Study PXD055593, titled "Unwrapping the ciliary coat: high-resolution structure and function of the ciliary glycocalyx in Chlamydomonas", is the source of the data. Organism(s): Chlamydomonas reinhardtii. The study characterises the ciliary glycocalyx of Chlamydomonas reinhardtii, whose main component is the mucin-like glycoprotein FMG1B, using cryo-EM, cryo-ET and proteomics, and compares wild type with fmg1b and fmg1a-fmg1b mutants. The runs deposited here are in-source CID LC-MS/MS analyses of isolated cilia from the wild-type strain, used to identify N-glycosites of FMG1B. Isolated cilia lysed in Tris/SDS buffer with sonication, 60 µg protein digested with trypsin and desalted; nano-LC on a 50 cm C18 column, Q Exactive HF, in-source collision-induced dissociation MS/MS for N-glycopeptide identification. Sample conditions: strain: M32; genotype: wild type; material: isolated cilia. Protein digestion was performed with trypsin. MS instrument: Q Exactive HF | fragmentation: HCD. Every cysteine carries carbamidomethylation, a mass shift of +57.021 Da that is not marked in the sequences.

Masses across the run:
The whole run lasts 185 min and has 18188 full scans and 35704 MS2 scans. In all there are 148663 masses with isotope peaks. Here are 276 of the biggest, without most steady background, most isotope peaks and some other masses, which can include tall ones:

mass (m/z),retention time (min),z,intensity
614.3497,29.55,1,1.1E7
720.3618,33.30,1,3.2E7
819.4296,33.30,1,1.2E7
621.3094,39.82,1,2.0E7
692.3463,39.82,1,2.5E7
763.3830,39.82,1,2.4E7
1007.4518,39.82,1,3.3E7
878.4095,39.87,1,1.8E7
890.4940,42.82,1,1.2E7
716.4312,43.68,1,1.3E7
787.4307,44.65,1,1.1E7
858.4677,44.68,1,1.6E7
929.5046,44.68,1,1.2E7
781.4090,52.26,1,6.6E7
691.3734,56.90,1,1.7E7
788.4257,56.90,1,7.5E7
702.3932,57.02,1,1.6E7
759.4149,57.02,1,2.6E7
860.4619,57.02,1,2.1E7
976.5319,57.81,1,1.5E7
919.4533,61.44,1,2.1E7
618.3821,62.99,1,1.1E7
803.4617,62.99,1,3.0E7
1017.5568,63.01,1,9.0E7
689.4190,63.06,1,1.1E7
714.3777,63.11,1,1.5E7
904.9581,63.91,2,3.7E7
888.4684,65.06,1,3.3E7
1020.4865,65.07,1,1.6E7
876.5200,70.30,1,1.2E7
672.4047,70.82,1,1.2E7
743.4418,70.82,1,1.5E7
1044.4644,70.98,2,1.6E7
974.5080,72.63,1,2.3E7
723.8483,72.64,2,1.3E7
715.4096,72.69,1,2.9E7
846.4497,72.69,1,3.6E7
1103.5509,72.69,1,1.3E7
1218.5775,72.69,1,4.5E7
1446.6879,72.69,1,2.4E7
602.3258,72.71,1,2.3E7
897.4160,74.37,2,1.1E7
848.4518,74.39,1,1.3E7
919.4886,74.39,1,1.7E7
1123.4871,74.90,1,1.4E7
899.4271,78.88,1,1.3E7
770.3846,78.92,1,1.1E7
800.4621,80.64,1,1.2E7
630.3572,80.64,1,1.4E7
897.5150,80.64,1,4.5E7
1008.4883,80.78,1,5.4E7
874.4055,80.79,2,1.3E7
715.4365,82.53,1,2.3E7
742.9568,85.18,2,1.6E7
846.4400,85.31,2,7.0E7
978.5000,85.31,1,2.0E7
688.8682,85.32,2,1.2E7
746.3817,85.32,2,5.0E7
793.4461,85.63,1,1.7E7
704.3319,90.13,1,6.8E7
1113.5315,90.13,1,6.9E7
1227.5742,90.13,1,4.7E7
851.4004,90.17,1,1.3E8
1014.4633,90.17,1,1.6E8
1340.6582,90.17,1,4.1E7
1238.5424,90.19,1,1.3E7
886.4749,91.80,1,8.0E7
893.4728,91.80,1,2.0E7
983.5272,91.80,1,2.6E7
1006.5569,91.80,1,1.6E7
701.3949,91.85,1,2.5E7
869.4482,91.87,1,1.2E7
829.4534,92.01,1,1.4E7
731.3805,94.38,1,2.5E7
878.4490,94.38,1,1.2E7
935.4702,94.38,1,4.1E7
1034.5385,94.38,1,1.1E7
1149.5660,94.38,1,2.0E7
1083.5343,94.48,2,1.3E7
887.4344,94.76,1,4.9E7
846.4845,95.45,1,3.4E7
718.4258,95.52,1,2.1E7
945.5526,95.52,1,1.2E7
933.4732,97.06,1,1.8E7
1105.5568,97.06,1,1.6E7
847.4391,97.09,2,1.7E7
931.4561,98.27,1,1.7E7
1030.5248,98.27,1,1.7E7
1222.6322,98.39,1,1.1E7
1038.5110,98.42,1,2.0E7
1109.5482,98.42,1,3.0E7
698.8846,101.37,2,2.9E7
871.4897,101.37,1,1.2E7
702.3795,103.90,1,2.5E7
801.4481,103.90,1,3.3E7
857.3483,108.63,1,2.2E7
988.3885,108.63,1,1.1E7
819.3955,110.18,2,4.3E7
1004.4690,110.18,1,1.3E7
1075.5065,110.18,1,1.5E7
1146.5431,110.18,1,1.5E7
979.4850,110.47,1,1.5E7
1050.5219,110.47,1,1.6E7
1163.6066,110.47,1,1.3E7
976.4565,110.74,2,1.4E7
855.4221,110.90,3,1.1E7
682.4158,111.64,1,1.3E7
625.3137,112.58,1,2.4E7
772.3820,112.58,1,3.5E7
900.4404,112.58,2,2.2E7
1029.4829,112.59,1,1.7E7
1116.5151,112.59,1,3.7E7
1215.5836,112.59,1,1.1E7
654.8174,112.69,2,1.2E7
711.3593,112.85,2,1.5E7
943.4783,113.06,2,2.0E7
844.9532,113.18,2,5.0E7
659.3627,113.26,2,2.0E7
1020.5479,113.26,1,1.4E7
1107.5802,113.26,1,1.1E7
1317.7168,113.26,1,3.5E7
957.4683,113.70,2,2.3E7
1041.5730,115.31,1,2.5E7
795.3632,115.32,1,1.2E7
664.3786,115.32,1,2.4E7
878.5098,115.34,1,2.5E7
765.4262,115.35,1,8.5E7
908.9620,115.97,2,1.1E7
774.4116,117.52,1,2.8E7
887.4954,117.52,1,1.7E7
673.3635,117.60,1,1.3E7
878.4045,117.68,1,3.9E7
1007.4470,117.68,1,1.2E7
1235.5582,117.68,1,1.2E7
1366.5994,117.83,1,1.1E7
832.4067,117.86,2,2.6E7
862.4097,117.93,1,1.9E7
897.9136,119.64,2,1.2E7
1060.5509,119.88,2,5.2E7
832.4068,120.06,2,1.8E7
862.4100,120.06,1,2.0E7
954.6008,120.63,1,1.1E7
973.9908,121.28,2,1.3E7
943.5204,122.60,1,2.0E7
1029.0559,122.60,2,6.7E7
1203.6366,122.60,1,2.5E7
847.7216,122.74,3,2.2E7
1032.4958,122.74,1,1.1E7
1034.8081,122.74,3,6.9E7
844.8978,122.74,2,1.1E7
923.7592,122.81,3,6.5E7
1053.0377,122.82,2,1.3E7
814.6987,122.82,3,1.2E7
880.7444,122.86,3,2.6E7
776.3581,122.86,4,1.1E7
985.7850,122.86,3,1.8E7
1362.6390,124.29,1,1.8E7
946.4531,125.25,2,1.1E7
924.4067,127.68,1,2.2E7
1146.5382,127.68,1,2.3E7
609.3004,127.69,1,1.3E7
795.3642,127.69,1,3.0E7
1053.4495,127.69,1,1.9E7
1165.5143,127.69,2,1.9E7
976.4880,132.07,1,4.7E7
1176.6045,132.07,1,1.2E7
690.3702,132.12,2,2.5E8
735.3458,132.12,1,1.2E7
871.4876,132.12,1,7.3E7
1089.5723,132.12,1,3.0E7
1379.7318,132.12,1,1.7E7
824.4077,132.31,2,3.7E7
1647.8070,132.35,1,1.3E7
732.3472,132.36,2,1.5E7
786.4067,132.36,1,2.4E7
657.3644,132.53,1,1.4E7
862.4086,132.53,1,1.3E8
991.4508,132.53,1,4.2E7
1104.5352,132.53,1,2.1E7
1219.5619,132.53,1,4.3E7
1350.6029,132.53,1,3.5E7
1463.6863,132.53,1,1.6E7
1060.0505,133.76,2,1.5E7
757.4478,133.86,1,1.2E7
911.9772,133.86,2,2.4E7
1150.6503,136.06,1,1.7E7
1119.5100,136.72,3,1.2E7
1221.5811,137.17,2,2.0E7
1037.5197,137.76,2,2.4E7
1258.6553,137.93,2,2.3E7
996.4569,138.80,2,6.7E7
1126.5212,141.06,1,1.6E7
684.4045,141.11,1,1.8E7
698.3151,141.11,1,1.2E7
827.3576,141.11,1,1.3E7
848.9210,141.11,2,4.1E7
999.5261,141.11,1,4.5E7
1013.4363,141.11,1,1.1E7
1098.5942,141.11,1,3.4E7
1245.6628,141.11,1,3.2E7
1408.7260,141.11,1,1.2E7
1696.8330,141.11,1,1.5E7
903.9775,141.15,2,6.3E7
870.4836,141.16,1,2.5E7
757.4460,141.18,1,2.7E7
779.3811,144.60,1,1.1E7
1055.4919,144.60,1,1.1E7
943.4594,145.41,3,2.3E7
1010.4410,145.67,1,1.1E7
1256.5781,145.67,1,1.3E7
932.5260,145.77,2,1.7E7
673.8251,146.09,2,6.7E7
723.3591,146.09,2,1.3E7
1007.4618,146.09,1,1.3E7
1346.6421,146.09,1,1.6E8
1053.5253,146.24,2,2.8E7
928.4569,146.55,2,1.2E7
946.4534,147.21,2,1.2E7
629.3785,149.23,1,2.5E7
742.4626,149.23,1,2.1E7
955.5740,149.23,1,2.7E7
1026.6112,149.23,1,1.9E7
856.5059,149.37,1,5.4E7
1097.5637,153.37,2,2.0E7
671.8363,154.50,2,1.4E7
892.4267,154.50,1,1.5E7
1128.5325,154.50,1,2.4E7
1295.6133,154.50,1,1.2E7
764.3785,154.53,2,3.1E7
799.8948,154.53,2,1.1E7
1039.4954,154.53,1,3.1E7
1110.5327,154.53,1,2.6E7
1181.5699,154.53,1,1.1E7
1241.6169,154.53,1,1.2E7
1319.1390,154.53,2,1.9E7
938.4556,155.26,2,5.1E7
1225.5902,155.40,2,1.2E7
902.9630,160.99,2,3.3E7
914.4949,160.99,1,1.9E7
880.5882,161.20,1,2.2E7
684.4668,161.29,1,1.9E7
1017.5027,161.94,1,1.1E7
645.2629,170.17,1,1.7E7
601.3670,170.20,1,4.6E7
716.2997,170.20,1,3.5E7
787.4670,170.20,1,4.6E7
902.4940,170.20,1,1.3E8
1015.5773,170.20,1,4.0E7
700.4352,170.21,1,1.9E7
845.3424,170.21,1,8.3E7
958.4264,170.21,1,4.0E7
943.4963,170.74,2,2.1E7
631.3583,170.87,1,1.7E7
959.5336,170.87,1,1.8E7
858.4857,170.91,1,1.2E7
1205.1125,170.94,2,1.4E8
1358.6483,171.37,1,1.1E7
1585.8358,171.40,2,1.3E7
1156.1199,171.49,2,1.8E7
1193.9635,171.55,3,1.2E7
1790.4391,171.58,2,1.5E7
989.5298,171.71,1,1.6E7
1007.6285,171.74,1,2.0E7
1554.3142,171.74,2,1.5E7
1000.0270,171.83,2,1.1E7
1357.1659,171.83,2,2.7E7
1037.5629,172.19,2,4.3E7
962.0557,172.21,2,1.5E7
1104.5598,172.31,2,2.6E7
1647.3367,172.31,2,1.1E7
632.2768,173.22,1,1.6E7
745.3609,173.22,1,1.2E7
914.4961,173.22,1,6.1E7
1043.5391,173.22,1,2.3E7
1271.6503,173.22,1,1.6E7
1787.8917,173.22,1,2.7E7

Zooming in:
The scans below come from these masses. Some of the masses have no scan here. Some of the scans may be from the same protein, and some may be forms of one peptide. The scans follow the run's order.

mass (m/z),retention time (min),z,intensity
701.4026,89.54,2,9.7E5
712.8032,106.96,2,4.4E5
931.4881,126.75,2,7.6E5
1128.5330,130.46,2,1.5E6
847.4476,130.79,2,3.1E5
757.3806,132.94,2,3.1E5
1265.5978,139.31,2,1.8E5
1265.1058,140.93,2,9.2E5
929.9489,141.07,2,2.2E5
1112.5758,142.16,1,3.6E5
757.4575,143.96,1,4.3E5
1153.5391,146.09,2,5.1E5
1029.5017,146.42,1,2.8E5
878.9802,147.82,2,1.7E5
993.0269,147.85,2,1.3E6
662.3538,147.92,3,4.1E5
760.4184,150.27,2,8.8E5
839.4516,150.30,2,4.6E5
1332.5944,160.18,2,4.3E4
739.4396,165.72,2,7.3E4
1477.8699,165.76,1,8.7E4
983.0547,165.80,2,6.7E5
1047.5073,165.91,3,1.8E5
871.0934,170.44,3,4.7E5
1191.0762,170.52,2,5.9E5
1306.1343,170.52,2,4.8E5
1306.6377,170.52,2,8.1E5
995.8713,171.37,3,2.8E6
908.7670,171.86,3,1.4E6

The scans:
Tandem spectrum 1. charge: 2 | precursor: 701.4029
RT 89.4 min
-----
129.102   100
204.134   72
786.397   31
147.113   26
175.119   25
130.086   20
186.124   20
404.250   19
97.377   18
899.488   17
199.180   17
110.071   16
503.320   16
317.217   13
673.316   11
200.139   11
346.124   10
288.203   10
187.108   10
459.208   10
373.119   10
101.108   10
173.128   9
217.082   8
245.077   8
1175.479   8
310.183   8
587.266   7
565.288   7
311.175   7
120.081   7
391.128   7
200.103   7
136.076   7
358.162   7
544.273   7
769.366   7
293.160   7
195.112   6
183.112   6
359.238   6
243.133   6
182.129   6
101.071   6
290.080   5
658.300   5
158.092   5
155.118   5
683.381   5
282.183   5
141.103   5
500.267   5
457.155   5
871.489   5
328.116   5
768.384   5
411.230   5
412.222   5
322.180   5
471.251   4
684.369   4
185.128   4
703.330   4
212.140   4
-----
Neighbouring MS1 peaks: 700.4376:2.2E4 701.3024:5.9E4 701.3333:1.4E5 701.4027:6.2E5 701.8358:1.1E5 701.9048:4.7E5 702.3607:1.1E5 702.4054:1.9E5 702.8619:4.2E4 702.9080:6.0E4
Best hit: KAQTDELIVSIGK
Confidence in the match: 0.99
Lower-ranked matches: none close
Interpreted peaks: immonium Q (101.07); a1 (101.11); y1-H2O (129.10); y1-NH3 (130.09); y1 (147.11); b2-H2O (182.13); b2-NH3 (183.11); y2-H2O (186.12); y2-NH3 (187.11); internal-AQ (200.10); b2 (200.14); y2 (204.13); internal-TD (217.08); internal-EL (243.13); internal-DE (245.08); b3-H2O (310.18); b3-NH3 (311.18); y3 (317.22); internal-TDE-H2O (328.12); internal-TDE (346.12); internal-DEL (358.16); y4 (404.25); b4-H2O (411.23); b4-NH3 (412.22); internal-TDEL (459.21); y5 (503.32); b5 (544.27); b6 (673.32); b7-H2O (768.38); b7-NH3 (769.37); b7 (786.40); a8 (871.49); b8 (899.49)

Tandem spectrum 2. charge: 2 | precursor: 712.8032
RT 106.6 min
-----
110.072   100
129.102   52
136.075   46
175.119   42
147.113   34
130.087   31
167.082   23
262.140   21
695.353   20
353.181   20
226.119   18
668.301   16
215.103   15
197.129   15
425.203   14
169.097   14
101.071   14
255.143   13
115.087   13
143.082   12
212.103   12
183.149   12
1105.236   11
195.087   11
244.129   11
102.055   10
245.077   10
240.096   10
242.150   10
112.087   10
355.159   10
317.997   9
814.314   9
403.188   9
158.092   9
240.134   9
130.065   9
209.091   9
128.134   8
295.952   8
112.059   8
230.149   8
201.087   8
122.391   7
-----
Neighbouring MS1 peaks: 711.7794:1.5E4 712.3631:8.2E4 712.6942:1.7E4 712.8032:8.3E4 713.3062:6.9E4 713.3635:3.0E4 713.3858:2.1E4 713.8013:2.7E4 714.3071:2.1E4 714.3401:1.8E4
Best hit: [Gln->pyro-Glu]-QMVDYHGWYDK
Confidence in the match: 0.99
Lower-ranked matches: none close
Interpreted peaks: immonium Q (101.07); immonium H (110.07); y1-H2O (129.10); y1-NH3 (130.09); immonium Y (136.08); y1 (147.11); y2-H2O (244.13); y2 (262.14); y6++ (403.19); y3 (425.20); y5 (668.30); b7 (814.31)

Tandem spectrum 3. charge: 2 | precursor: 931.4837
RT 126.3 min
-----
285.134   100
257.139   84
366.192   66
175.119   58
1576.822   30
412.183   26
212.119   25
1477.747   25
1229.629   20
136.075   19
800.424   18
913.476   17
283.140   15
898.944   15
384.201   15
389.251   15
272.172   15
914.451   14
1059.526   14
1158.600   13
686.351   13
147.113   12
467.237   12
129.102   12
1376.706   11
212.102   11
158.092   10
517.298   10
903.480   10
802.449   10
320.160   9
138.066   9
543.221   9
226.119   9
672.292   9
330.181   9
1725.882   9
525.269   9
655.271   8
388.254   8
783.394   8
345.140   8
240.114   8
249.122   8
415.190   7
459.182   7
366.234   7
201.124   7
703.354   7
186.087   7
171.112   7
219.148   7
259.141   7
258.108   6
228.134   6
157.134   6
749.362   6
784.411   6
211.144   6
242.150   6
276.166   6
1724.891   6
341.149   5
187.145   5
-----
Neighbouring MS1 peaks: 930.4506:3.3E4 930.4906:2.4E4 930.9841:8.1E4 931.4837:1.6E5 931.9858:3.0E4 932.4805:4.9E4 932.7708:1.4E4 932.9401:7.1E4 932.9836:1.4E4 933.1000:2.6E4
Best hit: HFVTFAVQMPNAEITR selected as M+1
Confidence in the match: 0.99
Lower-ranked matches: none close
Interpreted peaks: y1-NH3 (158.09); internal-AV (171.11); y1 (175.12); internal-NA (186.09); internal-VT (201.12); internal-PN (212.10); internal-VQ (228.13); internal-TF (249.12); a2 (257.14); y2-NH3 (259.14); y2 (276.17); internal-PNA (283.14); b2 (285.13); internal-TFA (320.16); b3-H2O (366.19); b3 (384.20); y3 (389.25); internal-PNAE (412.18); b4-H2O (467.24); internal-PNAEI (525.27); y6-NH3 (686.35); b6 (703.35); y7-NH3 (783.39); b7-H2O (784.41); y7 (800.42); y9 (1059.53); y10 (1158.60); y11 (1229.63); y12 (1376.71); y13 (1477.75); y14 (1576.82)

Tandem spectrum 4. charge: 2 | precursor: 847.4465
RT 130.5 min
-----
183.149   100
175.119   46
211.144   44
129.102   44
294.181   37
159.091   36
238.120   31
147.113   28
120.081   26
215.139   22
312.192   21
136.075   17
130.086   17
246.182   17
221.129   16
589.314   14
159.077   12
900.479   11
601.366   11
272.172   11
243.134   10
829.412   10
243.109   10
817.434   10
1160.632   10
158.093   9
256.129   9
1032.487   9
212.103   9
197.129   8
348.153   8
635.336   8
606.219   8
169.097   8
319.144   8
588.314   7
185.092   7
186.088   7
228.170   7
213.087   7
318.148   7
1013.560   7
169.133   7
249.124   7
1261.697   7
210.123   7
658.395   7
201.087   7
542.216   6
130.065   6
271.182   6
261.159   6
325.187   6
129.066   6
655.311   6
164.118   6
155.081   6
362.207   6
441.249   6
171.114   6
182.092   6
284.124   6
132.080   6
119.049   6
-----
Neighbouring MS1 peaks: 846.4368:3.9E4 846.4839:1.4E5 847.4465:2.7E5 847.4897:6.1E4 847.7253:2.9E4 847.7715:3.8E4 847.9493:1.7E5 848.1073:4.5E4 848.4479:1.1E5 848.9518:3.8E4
Best hit: GTPITFLM[Oxidation]TDNQIVK
Confidence in the match: 0.90
Lower-ranked matches: none close
Interpreted peaks: immonium F (120.08); y1-H2O (129.10); y1-NH3 (130.09); y1 (147.11); b2 (159.08); y2-H2O (228.17); b3-H2O (238.12); y2 (246.18); b3 (256.13); y5 (601.37); y7 (817.43); y8-CH4SO (900.48); y9-CH4SO (1013.56); y10-CH4SO (1160.63)

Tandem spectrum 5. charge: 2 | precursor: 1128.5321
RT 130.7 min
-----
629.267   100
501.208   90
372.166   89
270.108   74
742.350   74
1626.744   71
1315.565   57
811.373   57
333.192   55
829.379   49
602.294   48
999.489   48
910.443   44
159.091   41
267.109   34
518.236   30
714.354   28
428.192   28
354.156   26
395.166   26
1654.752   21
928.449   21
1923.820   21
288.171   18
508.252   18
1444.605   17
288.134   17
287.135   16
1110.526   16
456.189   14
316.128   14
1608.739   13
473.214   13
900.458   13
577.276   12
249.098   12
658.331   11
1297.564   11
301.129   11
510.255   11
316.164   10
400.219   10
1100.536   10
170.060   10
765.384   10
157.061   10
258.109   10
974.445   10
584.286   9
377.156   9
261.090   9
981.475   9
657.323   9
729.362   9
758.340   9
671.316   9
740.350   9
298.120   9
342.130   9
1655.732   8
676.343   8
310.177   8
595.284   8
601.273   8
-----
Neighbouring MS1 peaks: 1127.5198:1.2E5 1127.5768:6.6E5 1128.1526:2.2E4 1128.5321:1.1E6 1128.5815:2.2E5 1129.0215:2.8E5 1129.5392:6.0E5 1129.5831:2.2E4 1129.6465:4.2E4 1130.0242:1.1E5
Best hit: EWMELERPEDEPLPGDWK
Confidence in the match: 0.90
Lower-ranked matches: none close
Interpreted peaks: immonium W (159.09); internal-PGD (270.11); a2 (288.13); b2-H2O (298.12); b2 (316.13); y2-NH3 (316.16); y2 (333.19); internal-PED (342.13); internal-PGDW (456.19); y5-H2O (584.29); y5 (602.29); b7 (974.45); b10-H2O (1297.56); b10 (1315.57); b11 (1444.61); a13 (1626.74); b13 (1654.75); b16 (1923.82)

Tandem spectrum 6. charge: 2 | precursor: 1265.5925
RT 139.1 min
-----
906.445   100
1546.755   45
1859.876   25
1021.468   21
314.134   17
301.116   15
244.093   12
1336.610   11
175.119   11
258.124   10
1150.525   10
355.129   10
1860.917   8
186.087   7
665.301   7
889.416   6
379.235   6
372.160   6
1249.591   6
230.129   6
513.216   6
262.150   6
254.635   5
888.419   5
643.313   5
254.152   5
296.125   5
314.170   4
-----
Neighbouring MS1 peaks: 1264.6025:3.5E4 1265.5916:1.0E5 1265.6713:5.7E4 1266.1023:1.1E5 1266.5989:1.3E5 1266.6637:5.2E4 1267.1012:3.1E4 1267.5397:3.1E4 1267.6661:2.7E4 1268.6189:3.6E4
Best hit: WANEGLPTDPLSVEN[Deamidated]GAIMSNASR
Confidence in the match: 0.99
Lower-ranked matches: none close
Interpreted peaks: y1 (175.12); internal-AN (186.09); a2 (230.13); internal-NE (244.09); b2 (258.12); y2 (262.15); internal-PTD-H2O (296.13); internal-NEG (301.12); internal-PTD (314.13); b3 (372.16); y6 (665.30); y9-H2O (888.42); y9-NH3 (889.42); y9 (906.45); y10 (1021.47); y11 (1150.53); y12 (1249.59); y13 (1336.61); y15 (1546.76); y18 (1859.88)

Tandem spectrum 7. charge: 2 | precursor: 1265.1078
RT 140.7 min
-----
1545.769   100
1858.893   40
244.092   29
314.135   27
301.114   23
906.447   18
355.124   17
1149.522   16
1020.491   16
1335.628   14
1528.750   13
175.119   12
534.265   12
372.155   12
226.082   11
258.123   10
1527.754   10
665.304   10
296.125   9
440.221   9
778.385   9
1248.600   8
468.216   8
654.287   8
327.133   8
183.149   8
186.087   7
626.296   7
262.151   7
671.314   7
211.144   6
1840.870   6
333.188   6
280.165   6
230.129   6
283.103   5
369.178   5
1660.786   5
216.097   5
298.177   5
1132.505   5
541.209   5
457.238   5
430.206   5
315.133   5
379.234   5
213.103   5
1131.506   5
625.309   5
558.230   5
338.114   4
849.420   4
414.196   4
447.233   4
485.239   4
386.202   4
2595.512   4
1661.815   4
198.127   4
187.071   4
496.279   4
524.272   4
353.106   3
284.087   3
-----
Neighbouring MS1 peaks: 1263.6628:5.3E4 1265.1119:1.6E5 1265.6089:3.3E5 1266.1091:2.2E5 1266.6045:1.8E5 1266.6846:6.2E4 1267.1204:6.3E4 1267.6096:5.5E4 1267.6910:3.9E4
Relative to scan 6, the neutral mass is about 0.97 Da lighter. Shared peaks include scan 6's b2, y1, y2, y6 and y9. Shifted by that mass: that scan's y10 to 1020.49, y12 to 1248.60, y13 to 1335.63, y15 to 1545.77, y18 to 1858.89.
Best hit: WANEGLPTDPLSVENGAIMSNASR
Confidence in the match: 0.99
Lower-ranked matches: none close
Interpreted peaks: y1 (175.12); internal-LP-CO (183.15); internal-AN (186.09); internal-EG (187.07); internal-LP (211.14); internal-NE-CO (216.10); internal-NE-H2O (226.08); a2 (230.13); internal-NE (244.09); b2 (258.12); y2 (262.15); internal-PLS-H2O (280.17); internal-NEG-H2O (283.10); internal-PTD-H2O (296.13); internal-PLS (298.18); internal-NEG (301.11); internal-PTD (314.14); y3 (333.19); internal-NEGL (414.20); y4-NH3 (430.21); y4 (447.23); internal-PTDPL (524.27); y5 (534.27); b5-NH3 (541.21); b5 (558.23); b6-NH3 (654.29); y6 (665.30); b6 (671.31); y7 (778.39); y8 (849.42); y9 (906.45); y10 (1020.49); y11-NH3 (1132.51); y11 (1149.52); y12 (1248.60); y13 (1335.63); y15-H2O (1527.75); y15-NH3 (1528.75); y15 (1545.77); y16 (1660.79); y18-H2O (1840.87); y18 (1858.89)

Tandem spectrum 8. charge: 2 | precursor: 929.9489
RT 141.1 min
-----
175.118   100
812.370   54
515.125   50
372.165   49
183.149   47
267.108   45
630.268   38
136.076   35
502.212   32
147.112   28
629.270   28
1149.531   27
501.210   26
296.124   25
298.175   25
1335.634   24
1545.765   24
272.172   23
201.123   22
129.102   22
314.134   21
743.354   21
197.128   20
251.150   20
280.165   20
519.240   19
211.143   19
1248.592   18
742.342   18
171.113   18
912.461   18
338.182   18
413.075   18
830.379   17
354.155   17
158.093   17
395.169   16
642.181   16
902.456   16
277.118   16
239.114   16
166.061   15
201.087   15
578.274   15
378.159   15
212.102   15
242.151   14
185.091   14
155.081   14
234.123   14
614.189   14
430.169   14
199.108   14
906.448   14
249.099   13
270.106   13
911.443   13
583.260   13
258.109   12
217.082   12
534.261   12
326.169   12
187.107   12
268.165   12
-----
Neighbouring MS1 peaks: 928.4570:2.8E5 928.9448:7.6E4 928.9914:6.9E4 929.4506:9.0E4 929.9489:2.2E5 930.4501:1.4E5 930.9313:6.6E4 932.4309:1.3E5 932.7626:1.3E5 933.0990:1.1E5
Against scan 7, the neutral mass is about 670.32 Da lighter. The peaks in common include that scan's y1, y5, y9, y11, y12, y13 and y15.
Best hit: PTDPLSVENGAIMSNASR
Confidence in the match: 0.90
Lower-ranked matches: none close
Interpreted peaks: y1-NH3 (158.09); a2 (171.11); y1 (175.12); b2 (199.11); internal-GAI (242.15); internal-PLS-H2O (280.17); b3-H2O (296.12); internal-PLS (298.18); b3 (314.13); internal-DPL (326.17); y5 (534.26); y9 (906.45); y11 (1149.53); y12 (1248.59); y13 (1335.63); y15 (1545.77)

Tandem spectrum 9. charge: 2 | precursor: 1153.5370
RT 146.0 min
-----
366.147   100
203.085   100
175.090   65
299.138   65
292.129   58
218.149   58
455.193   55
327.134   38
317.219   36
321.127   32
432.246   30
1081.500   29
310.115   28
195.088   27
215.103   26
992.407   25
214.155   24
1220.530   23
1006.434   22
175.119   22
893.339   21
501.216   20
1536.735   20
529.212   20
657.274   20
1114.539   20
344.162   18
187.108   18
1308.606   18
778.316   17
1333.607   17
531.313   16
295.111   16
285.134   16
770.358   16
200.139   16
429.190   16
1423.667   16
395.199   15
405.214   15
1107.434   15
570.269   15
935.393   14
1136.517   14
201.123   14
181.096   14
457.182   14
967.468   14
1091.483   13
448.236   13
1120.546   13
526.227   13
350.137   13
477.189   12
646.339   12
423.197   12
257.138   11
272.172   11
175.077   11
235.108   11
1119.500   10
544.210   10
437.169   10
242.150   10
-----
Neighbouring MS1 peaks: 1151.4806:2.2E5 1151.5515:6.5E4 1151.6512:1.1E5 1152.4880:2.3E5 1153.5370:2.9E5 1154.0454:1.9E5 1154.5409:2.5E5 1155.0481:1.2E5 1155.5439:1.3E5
Best hit: AMYYQIIDGHFSSFDVDVAK
Confidence in the match: 0.90
Lower-ranked matches: none close
Interpreted peaks: a2 (175.09); y2-H2O (200.14); y2-NH3 (201.12); b2 (203.09); y2 (218.15); internal-DGH (310.12); y3 (317.22); internal-SFD (350.14); b3 (366.15); internal-YQI (405.21); internal-IDGH (423.20); internal-GHFS (429.19); y4 (432.25); internal-SSFD (437.17); internal-YYQ (455.19); internal-DGHF (457.18); a4 (501.22); b4 (529.21); y5 (531.31); y6 (646.34); b5 (657.27); b6 (770.36); y9 (967.47); y10 (1114.54); y12 (1308.61); y13 (1423.67); y14 (1536.74)

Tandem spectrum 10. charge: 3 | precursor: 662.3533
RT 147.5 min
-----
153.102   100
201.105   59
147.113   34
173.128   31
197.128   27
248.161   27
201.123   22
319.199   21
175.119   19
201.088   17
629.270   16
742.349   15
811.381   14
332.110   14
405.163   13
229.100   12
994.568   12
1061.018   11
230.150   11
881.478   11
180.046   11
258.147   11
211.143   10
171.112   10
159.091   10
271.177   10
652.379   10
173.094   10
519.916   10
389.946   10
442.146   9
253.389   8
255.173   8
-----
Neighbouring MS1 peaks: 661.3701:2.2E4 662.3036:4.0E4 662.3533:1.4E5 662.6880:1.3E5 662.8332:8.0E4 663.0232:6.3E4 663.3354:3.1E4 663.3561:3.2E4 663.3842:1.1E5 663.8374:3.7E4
Best hit: PMTQGIRPLDLLTDDATK
Confidence in the match: 0.85
Lower-ranked matches: none close
Interpreted peaks: y1 (147.11); a2 (201.11); b2 (229.10); y2-H2O (230.15); y2 (248.16); y3 (319.20); internal-TDD (332.11); b8 (881.48); b9 (994.57)

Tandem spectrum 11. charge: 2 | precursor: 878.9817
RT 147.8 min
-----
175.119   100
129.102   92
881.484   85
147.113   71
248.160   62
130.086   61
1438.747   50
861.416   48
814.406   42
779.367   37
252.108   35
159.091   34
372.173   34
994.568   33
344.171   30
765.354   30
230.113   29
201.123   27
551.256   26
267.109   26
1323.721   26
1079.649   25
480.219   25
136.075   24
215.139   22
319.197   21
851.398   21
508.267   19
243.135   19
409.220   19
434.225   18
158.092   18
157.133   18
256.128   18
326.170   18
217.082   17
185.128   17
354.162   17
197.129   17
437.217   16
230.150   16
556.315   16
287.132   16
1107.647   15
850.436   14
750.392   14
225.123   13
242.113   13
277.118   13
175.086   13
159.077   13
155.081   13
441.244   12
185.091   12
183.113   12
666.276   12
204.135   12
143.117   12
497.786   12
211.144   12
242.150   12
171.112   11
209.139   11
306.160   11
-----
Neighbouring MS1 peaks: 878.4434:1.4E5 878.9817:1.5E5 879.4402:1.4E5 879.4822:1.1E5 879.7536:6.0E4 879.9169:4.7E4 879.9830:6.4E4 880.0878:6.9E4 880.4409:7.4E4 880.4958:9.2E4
Relative to scan 10, this peptide measures about 228.09 Da lighter. The peaks in common include scan 10's y1, y2 and y3.
Best hit: TQGIRPLDLLTDDATK
Confidence in the match: 0.99
Lower-ranked matches: none close
Interpreted peaks: y1-H2O (129.10); y1-NH3 (130.09); y1 (147.11); b2 (230.11); y2-H2O (230.15); y2 (248.16); b3 (287.13); y3 (319.20); internal-PLD (326.17); y4 (434.23); b8++ (441.24); b9++ (497.79); b5 (556.32); b8 (881.48); b9 (994.57); a10 (1079.65); b10 (1107.65); b12 (1323.72); b13 (1438.75)

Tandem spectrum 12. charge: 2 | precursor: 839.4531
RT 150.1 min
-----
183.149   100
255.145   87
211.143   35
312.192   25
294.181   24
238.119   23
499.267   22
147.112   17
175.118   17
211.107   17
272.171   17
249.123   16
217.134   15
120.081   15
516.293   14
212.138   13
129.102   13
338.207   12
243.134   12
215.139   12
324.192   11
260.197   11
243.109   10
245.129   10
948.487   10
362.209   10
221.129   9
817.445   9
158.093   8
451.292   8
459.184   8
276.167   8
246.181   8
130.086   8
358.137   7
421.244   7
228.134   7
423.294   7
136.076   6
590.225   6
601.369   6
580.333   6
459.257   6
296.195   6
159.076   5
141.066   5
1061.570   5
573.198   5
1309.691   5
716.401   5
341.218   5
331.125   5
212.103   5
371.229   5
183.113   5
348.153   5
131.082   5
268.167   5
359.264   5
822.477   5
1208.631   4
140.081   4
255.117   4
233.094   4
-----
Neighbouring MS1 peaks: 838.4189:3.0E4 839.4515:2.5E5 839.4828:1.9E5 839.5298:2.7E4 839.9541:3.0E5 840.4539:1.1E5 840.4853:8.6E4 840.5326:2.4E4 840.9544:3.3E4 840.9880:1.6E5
Compared with scan 4, this peptide measures about 15.99 Da lighter. The peaks in common include scan 4's b2, y1, y2, y5 and y7.
Best hit: GTPITFLMTDNQIVK
Confidence in the match: 0.99
Lower-ranked matches: none close
Interpreted peaks: immonium F (120.08); y1-H2O (129.10); y1-NH3 (130.09); a2 (131.08); b2-H2O (141.07); y1 (147.11); b2 (159.08); a3 (228.13); b3-H2O (238.12); y2 (246.18); y3 (359.26); y5 (601.37); y6 (716.40); y7 (817.45); y8 (948.49); y9 (1061.57); y10 (1208.63); y11 (1309.69)

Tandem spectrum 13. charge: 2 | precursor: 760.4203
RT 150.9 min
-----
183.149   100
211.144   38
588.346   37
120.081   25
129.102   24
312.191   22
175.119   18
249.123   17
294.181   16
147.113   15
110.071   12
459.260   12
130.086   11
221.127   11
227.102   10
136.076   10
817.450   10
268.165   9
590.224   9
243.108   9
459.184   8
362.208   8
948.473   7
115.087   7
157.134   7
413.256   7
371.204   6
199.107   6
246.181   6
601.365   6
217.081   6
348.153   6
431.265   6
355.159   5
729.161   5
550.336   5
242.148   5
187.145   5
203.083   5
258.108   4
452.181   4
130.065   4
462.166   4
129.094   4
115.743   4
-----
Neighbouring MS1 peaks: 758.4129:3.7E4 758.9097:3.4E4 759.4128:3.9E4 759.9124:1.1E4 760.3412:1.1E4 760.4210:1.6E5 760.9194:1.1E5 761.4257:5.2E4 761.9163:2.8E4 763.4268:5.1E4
Relative to scan 12, this peptide measures about 158.07 Da lighter. Shared peaks include scan 12's y1, y2, y5, y7 and y8.
Best hit: PITFLMTDNQIVK
Confidence in the match: 0.99
Lower-ranked matches: none close
Interpreted peaks: immonium F (120.08); y1-H2O (129.10); y1-NH3 (130.09); y1 (147.11); a2 (183.15); b2 (211.14); internal-TD (217.08); internal-TF-CO (221.13); internal-QI (242.15); internal-NQ (243.11); y2 (246.18); internal-TF (249.12); b3-H2O (294.18); b3 (312.19); internal-ITF (362.21); a4 (431.27); internal-TDNQ (459.18); b4 (459.26); internal-MTDN (462.17); y5 (601.37); y7 (817.45); y8 (948.47)

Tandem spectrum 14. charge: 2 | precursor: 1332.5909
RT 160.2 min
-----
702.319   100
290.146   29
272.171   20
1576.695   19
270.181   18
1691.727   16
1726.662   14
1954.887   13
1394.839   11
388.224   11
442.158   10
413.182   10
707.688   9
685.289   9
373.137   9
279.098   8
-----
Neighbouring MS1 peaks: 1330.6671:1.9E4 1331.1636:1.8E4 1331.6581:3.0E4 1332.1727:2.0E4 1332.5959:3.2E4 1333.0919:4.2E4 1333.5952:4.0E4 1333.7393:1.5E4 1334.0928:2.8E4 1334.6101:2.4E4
Best hit: GLVYDYYVDEQNCIMVPWEDR
Confidence in the match: 0.90
Lower-ranked matches: none close
Interpreted peaks: b3 (270.18); internal-YD (279.10); y2 (290.15); internal-DEQ (373.14); internal-PWE (413.18); internal-YDY (442.16); y5-NH3 (685.29); y5 (702.32); y12 (1576.70); y13 (1691.73)

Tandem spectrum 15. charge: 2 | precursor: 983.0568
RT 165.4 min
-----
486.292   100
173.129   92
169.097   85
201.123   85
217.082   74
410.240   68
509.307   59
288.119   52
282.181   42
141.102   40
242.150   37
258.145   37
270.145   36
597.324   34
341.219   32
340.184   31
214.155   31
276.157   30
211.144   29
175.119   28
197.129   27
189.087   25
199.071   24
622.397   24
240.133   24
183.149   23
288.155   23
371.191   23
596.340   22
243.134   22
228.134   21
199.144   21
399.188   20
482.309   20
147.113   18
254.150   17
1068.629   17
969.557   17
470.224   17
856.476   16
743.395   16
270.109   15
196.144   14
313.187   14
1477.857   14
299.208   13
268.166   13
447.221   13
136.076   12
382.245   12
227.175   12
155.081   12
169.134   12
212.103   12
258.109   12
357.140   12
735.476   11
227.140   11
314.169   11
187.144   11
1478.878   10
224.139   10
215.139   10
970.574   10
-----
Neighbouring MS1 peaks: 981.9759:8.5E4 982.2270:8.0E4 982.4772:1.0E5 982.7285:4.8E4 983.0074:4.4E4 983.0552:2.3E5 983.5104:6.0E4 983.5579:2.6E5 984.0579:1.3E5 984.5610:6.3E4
Best hit: SLSEAPALQVILEQPLEK
Confidence in the match: 0.99
Lower-ranked matches: none close
Interpreted peaks: y1 (147.11); a2 (173.13); b2 (201.12); internal-APA (240.13); y2-H2O (258.15); internal-SEA-H2O (270.11); b3-H2O (270.15); y2 (276.16); internal-PAL (282.18); internal-SEA (288.12); b3 (288.16); internal-ALQ (313.19); internal-PLE (340.18); internal-LQV (341.22); internal-LEQ (371.19); b4-H2O (399.19); internal-PALQ (410.24); b5-H2O (470.22); y4 (486.29); internal-PALQV (509.31); y5-H2O (596.34); y5-NH3 (597.32); y6 (743.40); y7 (856.48); y8 (969.56); y9 (1068.63); y13 (1477.86)

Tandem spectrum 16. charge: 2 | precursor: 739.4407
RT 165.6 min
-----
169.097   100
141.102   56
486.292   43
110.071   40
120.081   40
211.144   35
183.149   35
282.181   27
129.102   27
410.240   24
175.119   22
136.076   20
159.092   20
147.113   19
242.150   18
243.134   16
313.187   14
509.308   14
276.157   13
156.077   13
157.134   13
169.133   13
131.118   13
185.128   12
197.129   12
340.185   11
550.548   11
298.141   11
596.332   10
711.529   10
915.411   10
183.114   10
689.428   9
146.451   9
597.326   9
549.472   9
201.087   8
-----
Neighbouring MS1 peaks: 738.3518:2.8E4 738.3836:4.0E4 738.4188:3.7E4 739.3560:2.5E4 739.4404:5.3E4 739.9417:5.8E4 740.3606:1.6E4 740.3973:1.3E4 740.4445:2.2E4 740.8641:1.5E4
Compared with scan 15, this peptide measures about 487.23 Da lighter. Shared peaks include scan 15's y1, y2 and y4.
Best hit: PALQVILEQPLEK
Confidence in the match: 0.99
Lower-ranked matches: none close
Interpreted peaks: y1-H2O (129.10); a2 (141.10); y1 (147.11); internal-AL-CO (157.13); b2 (169.10); internal-PL-CO (183.15); internal-AL (185.13); internal-PL (211.14); internal-LQ (242.15); internal-LE (243.13); y2 (276.16); b3 (282.18); internal-ALQ (313.19); internal-PLE (340.19); b4 (410.24); y4 (486.29); b5 (509.31); y5-NH3 (597.33)

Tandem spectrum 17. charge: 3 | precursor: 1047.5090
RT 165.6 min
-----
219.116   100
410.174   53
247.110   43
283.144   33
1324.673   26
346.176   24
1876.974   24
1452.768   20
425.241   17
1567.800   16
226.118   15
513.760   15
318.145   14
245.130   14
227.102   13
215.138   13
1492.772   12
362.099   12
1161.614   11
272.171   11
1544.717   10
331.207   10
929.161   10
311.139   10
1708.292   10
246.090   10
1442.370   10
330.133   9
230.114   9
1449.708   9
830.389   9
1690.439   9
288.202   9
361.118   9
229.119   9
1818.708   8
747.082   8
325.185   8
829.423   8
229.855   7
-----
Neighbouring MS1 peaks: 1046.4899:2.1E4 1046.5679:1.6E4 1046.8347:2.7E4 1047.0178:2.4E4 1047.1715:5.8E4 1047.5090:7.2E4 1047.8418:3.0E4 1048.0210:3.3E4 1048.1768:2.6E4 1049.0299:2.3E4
Best hit: M[Oxidation]VYFVDDMNMPLVDKYDTQSSIELLR selected as M+2
Confidence in the match: 0.85
Lower-ranked matches: none close
Interpreted peaks: a2 (219.12); internal-TQ (230.11); internal-MN (246.09); b2 (247.11); internal-YF-CO (283.14); y2 (288.20); internal-YF (311.14); b3-CH4SO (346.18); internal-DMN (361.12); internal-DDM (362.10); b3 (410.17); internal-PLVD (425.24); y10 (1161.61); y11 (1324.67); y12 (1452.77); y13 (1567.80); y16 (1876.97)

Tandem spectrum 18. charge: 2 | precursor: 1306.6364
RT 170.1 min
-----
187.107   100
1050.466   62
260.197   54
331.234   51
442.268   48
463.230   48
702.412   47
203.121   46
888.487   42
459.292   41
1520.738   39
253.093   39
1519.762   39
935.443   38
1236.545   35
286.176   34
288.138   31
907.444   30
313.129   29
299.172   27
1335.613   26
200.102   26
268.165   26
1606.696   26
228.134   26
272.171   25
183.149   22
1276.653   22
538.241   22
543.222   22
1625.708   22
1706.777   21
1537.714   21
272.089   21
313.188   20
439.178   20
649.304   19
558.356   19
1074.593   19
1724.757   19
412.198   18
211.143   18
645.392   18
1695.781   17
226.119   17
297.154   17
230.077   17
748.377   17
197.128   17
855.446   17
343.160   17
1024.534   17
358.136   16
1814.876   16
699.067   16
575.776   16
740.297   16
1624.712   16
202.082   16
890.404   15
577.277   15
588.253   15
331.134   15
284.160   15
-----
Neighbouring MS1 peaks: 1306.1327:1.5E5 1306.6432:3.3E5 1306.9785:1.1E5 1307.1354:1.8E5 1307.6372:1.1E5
Best hit: VMGADNPLHDWVSDSVWGSVQALK selected as M+1
Confidence in the match: 0.99
Lower-ranked matches: none close
Interpreted peaks: internal-PL-CO (183.15); internal-VS (187.11); internal-QA (200.10); internal-DN-CO (202.08); a2 (203.12); internal-PL (211.14); internal-VQ (228.13); internal-DN (230.08); internal-HD (253.09); y2 (260.20); b3 (288.14); internal-VQA (299.17); internal-QAL (313.19); y3 (331.23); internal-GADN (358.14); y4-NH3 (442.27); y4 (459.29); internal-PLHD (463.23); internal-HDWV (538.24); y5 (558.36); b6 (588.25); y6 (645.39); internal-PLHDW (649.30); y7 (702.41); internal-PLHDWV (748.38); y8 (888.49); y16++ (907.44); b9 (935.44); b10 (1050.47); y10 (1074.59); b11 (1236.55); y12 (1276.65); b12 (1335.61); b15-H2O (1606.70); b15 (1624.71); b15 iso1 (1625.71)

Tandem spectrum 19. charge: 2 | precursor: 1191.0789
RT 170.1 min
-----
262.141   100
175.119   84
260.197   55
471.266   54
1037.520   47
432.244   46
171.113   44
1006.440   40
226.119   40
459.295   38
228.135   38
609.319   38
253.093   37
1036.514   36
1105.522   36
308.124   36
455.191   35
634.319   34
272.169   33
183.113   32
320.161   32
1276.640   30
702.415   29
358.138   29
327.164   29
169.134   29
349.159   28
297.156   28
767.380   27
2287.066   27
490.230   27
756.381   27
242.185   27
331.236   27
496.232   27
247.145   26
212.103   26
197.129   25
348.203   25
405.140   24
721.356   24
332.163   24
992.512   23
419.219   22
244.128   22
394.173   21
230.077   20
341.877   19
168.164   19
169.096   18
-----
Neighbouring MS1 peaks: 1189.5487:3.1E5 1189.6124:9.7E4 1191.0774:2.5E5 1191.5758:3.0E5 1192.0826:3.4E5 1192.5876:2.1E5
Best hit: GADNPLHDWVSDSVWGSVQALK
Confidence in the match: 0.90
Lower-ranked matches: none close
Interpreted peaks: y2 (260.20); y3 (331.24); b4 (358.14); b5 (455.19); y4 (459.30); y7 (702.42); b9 (1006.44); b10 (1105.52); y12 (1276.64)

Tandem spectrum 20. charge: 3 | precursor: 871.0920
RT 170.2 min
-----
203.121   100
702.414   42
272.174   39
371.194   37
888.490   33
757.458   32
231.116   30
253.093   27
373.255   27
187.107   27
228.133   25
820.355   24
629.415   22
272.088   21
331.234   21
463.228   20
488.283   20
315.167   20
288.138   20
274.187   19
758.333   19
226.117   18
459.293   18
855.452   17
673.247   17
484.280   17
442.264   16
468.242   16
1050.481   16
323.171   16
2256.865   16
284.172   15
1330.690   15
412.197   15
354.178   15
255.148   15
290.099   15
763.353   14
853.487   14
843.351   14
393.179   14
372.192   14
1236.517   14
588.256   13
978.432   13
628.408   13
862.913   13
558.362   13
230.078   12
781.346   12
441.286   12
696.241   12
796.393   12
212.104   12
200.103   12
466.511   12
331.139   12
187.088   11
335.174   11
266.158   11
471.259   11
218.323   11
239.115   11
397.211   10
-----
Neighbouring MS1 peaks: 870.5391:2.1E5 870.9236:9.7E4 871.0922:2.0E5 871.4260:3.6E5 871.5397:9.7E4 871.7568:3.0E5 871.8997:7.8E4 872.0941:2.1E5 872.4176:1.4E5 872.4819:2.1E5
Relative to scan 19, this peptide measures about 230.11 Da heavier. Recurring here: scan 19's y3, y4 and y7.
Best hit: VMGADNPLHDWVSDSVWGSVQALK
Confidence in the match: 0.90
Lower-ranked matches: none close
Interpreted peaks: a2 (203.12); b2 (231.12); internal-SDS-H2O (272.09); b3 (288.14); internal-SDS (290.10); internal-SVQ (315.17); internal-WGS (331.14); y3 (331.23); y4-H2O (441.29); y4-NH3 (442.26); y4 (459.29); internal-PLHD (463.23); y5 (558.36); y7 (702.41); b8-NH3 (781.35); y8 (888.49); b10 (1050.48)

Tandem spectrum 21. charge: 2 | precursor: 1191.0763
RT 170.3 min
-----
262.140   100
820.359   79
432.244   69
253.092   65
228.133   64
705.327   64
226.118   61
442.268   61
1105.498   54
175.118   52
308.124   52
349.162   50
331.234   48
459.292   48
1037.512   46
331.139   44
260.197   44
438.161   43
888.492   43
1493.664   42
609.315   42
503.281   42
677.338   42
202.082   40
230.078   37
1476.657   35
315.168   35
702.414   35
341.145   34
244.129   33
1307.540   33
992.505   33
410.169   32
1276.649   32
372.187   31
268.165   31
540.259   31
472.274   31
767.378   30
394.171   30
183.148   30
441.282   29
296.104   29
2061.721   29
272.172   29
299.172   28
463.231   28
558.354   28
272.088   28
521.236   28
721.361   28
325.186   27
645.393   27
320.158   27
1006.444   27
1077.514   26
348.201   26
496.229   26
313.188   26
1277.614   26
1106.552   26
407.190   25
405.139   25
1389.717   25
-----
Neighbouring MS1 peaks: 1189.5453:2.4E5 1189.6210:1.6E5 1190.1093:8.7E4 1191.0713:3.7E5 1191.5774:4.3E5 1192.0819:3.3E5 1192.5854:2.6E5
The same precursor as scan 19 and at about the same time. Shared peaks include scan 19's b9, b10, y2, y3, y4, y7 and y12.
Best hit: GADNPLHDWVSDSVWGSVQALK
Confidence in the match: 0.99
Lower-ranked matches: none close
Interpreted peaks: internal-GSV-H2O (226.12); internal-GSV (244.13); y2 (260.20); internal-VQA (299.17); internal-QAL (313.19); internal-SVQ (315.17); internal-NPL (325.19); internal-WGS (331.14); y3 (331.23); internal-PLH (348.20); internal-GSVQ (372.19); b5-NH3 (438.16); y4-H2O (441.28); y4-NH3 (442.27); y4 (459.29); internal-PLHD (463.23); y5 (558.35); y6 (645.39); a7 (677.34); y7 (702.41); b7 (705.33); b8 (820.36); y8 (888.49); b9 (1006.44); a10 (1077.51); b10 (1105.50); y12 (1276.65); b14 (1493.66)

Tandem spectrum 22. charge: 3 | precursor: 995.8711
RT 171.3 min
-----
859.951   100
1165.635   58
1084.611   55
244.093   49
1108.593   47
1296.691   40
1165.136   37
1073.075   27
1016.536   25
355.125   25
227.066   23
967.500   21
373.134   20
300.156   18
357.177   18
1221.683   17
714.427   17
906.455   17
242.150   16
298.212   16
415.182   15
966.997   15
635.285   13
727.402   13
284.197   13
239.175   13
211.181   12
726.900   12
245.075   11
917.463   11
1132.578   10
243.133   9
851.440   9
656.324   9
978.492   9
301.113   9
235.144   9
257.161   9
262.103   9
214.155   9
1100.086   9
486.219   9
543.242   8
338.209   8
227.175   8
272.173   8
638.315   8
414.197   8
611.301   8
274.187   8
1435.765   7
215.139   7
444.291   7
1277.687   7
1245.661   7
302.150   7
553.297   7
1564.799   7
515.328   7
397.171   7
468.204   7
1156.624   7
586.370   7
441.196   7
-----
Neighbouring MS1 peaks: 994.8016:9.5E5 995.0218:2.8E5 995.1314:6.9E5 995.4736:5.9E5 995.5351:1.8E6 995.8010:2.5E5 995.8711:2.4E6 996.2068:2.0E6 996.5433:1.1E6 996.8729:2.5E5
Best hit: GLEDQLLALVVDHERPDLQEQAAGLVR selected as M+1
Confidence in the match: 0.99
Lower-ranked matches: none close
Interpreted peaks: internal-QL-CO (214.16); internal-LE-CO (215.14); internal-ED-H2O (227.07); internal-LL (227.18); internal-QL (242.15); internal-LE (243.13); internal-DQ (244.09); internal-ED (245.08); y2-NH3 (257.16); y2 (274.19); internal-ALV (284.20); internal-LLA (298.21); b3 (300.16); internal-EDQ-H2O (355.13); internal-DQL (357.18); internal-EDQ (373.13); b4-H2O (397.17); b4 (415.18); y4 (444.29); internal-LEDQ (486.22); y5 (515.33); b5 (543.24); y6 (586.37); b6-H2O (638.32); b6 (656.32); y7 (714.43); y13++ (726.90); y13++ iso1 (727.40); y15-NH3++ (851.44); y15++ (859.95); y16++ (917.46); y17++ (967.00); y17++ iso1 (967.50); y18++ (1016.54); y19++ (1073.08); y10 (1084.61); y20-NH3++ (1100.09); y20++ (1108.59); y21-NH3++ (1156.62); y21++ (1165.14); y21++ iso1 (1165.64); y22++ (1221.68); y12 (1296.69); y13-NH3 (1435.77); y14-NH3 (1564.80)

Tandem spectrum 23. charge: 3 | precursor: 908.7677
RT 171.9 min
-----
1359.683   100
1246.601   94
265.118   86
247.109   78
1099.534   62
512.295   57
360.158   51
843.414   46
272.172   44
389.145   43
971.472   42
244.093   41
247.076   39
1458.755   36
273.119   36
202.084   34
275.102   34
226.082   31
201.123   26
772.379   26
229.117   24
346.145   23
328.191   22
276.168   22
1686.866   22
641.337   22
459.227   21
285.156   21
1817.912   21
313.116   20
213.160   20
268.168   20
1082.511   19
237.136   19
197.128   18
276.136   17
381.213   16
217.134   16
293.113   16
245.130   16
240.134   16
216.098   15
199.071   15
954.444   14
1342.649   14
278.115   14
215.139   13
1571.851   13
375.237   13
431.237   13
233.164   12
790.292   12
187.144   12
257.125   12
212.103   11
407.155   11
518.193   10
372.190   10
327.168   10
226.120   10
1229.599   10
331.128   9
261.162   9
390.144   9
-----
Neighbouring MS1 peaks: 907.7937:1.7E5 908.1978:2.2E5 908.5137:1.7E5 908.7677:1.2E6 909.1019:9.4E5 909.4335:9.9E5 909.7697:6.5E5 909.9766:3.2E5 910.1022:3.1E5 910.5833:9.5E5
Best hit: EYNESNAVMDLVLFQQAMEHVTR
Confidence in the match: 0.99
Lower-ranked matches: none close
Interpreted peaks: internal-VT (201.12); internal-SN (202.08); internal-LV (213.16); internal-NE-CO (216.10); internal-NE-H2O (226.08); internal-DL (229.12); internal-LF-CO (233.16); internal-HV (237.14); internal-NE (244.09); internal-MD (247.08); internal-QQ (257.13); internal-LF (261.16); a2 (265.12); internal-SNA (273.12); b2-H2O (275.10); internal-FQ (276.14); y2 (276.17); internal-YN (278.12); internal-NAV (285.16); b2 (293.11); internal-NES-H2O (313.12); internal-NES (331.13); internal-VMD (346.15); internal-MDL (360.16); internal-SNAV (372.19); y3 (375.24); b3-H2O (389.15); b3 (407.16); internal-VMDL (459.23); y4 (512.30); b4-H2O (518.19); y5 (641.34); y6 (772.38); b7-H2O (790.29); y7 (843.41); y8-NH3 (954.44); y8 (971.47); y9-NH3 (1082.51); y9 (1099.53); y10 (1246.60); y11-NH3 (1342.65); y11 (1359.68); y12 (1458.76); y13 (1571.85); y14 (1686.87); y15 (1817.91)

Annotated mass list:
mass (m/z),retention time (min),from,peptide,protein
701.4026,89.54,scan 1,KAQTDELIVSIGK,ODA4
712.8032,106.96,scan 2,[Gln->pyro-Glu]-QMVDYHGWYDK,ODA4
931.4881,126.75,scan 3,HFVTFAVQMPNAEITR selected as M+1,ODA4
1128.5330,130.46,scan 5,EWMELERPEDEPLPGDWK,ODA4
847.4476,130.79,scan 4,GTPITFLM[Oxidation]TDNQIVK,ODA4
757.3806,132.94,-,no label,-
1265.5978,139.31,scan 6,WANEGLPTDPLSVEN[Deamidated]GAIMSNASR,ODA4
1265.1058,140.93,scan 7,WANEGLPTDPLSVENGAIMSNASR,ODA4
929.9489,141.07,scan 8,PTDPLSVENGAIMSNASR,ODA4
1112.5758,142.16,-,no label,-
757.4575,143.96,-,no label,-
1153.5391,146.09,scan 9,AMYYQIIDGHFSSFDVDVAK,ODA4
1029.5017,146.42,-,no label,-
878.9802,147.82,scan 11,TQGIRPLDLLTDDATK,ODA4
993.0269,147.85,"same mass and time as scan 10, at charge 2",PMTQGIRPLDLLTDDATK,ODA4
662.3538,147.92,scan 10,PMTQGIRPLDLLTDDATK,ODA4
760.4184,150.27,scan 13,PITFLMTDNQIVK,ODA4
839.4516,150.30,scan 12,GTPITFLMTDNQIVK,ODA4
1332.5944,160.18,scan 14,GLVYDYYVDEQNCIMVPWEDR,ODA4
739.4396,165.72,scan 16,PALQVILEQPLEK,ODA4
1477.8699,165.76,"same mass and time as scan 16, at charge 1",PALQVILEQPLEK,ODA4
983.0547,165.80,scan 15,SLSEAPALQVILEQPLEK,ODA4
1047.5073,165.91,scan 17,M[Oxidation]VYFVDDMNMPLVDKYDTQSSIELLR selected as M+2,ODA4
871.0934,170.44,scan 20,VMGADNPLHDWVSDSVWGSVQALK,ODA4
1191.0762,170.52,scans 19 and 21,GADNPLHDWVSDSVWGSVQALK,ODA4
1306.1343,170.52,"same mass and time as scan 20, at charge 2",VMGADNPLHDWVSDSVWGSVQALK,ODA4
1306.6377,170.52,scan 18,VMGADNPLHDWVSDSVWGSVQALK selected as M+1,ODA4
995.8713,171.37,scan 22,GLEDQLLALVVDHERPDLQEQAAGLVR selected as M+1,ODA4
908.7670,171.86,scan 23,EYNESNAVMDLVLFQQAMEHVTR,ODA4

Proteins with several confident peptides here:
- Scans 1, 2, 3, 4, 5, 6, 7, 8, 9, 10, 11, 12, 13, 14, 15, 16, 17, 18, 19, 20, 21, 22 and 23: 19 peptides of Dynein beta chain, flagellar outer arm (ODA4, Q39565). These scans cover residues 2468-2488, 2561-2578, 2592-2628, 2661-2696, 2841-2863, 2929-2943, 3155-3167, 3470-3487, 3490-3513, 3636-3662, 3853-3876 and 3897-3914 of its 4568 residues.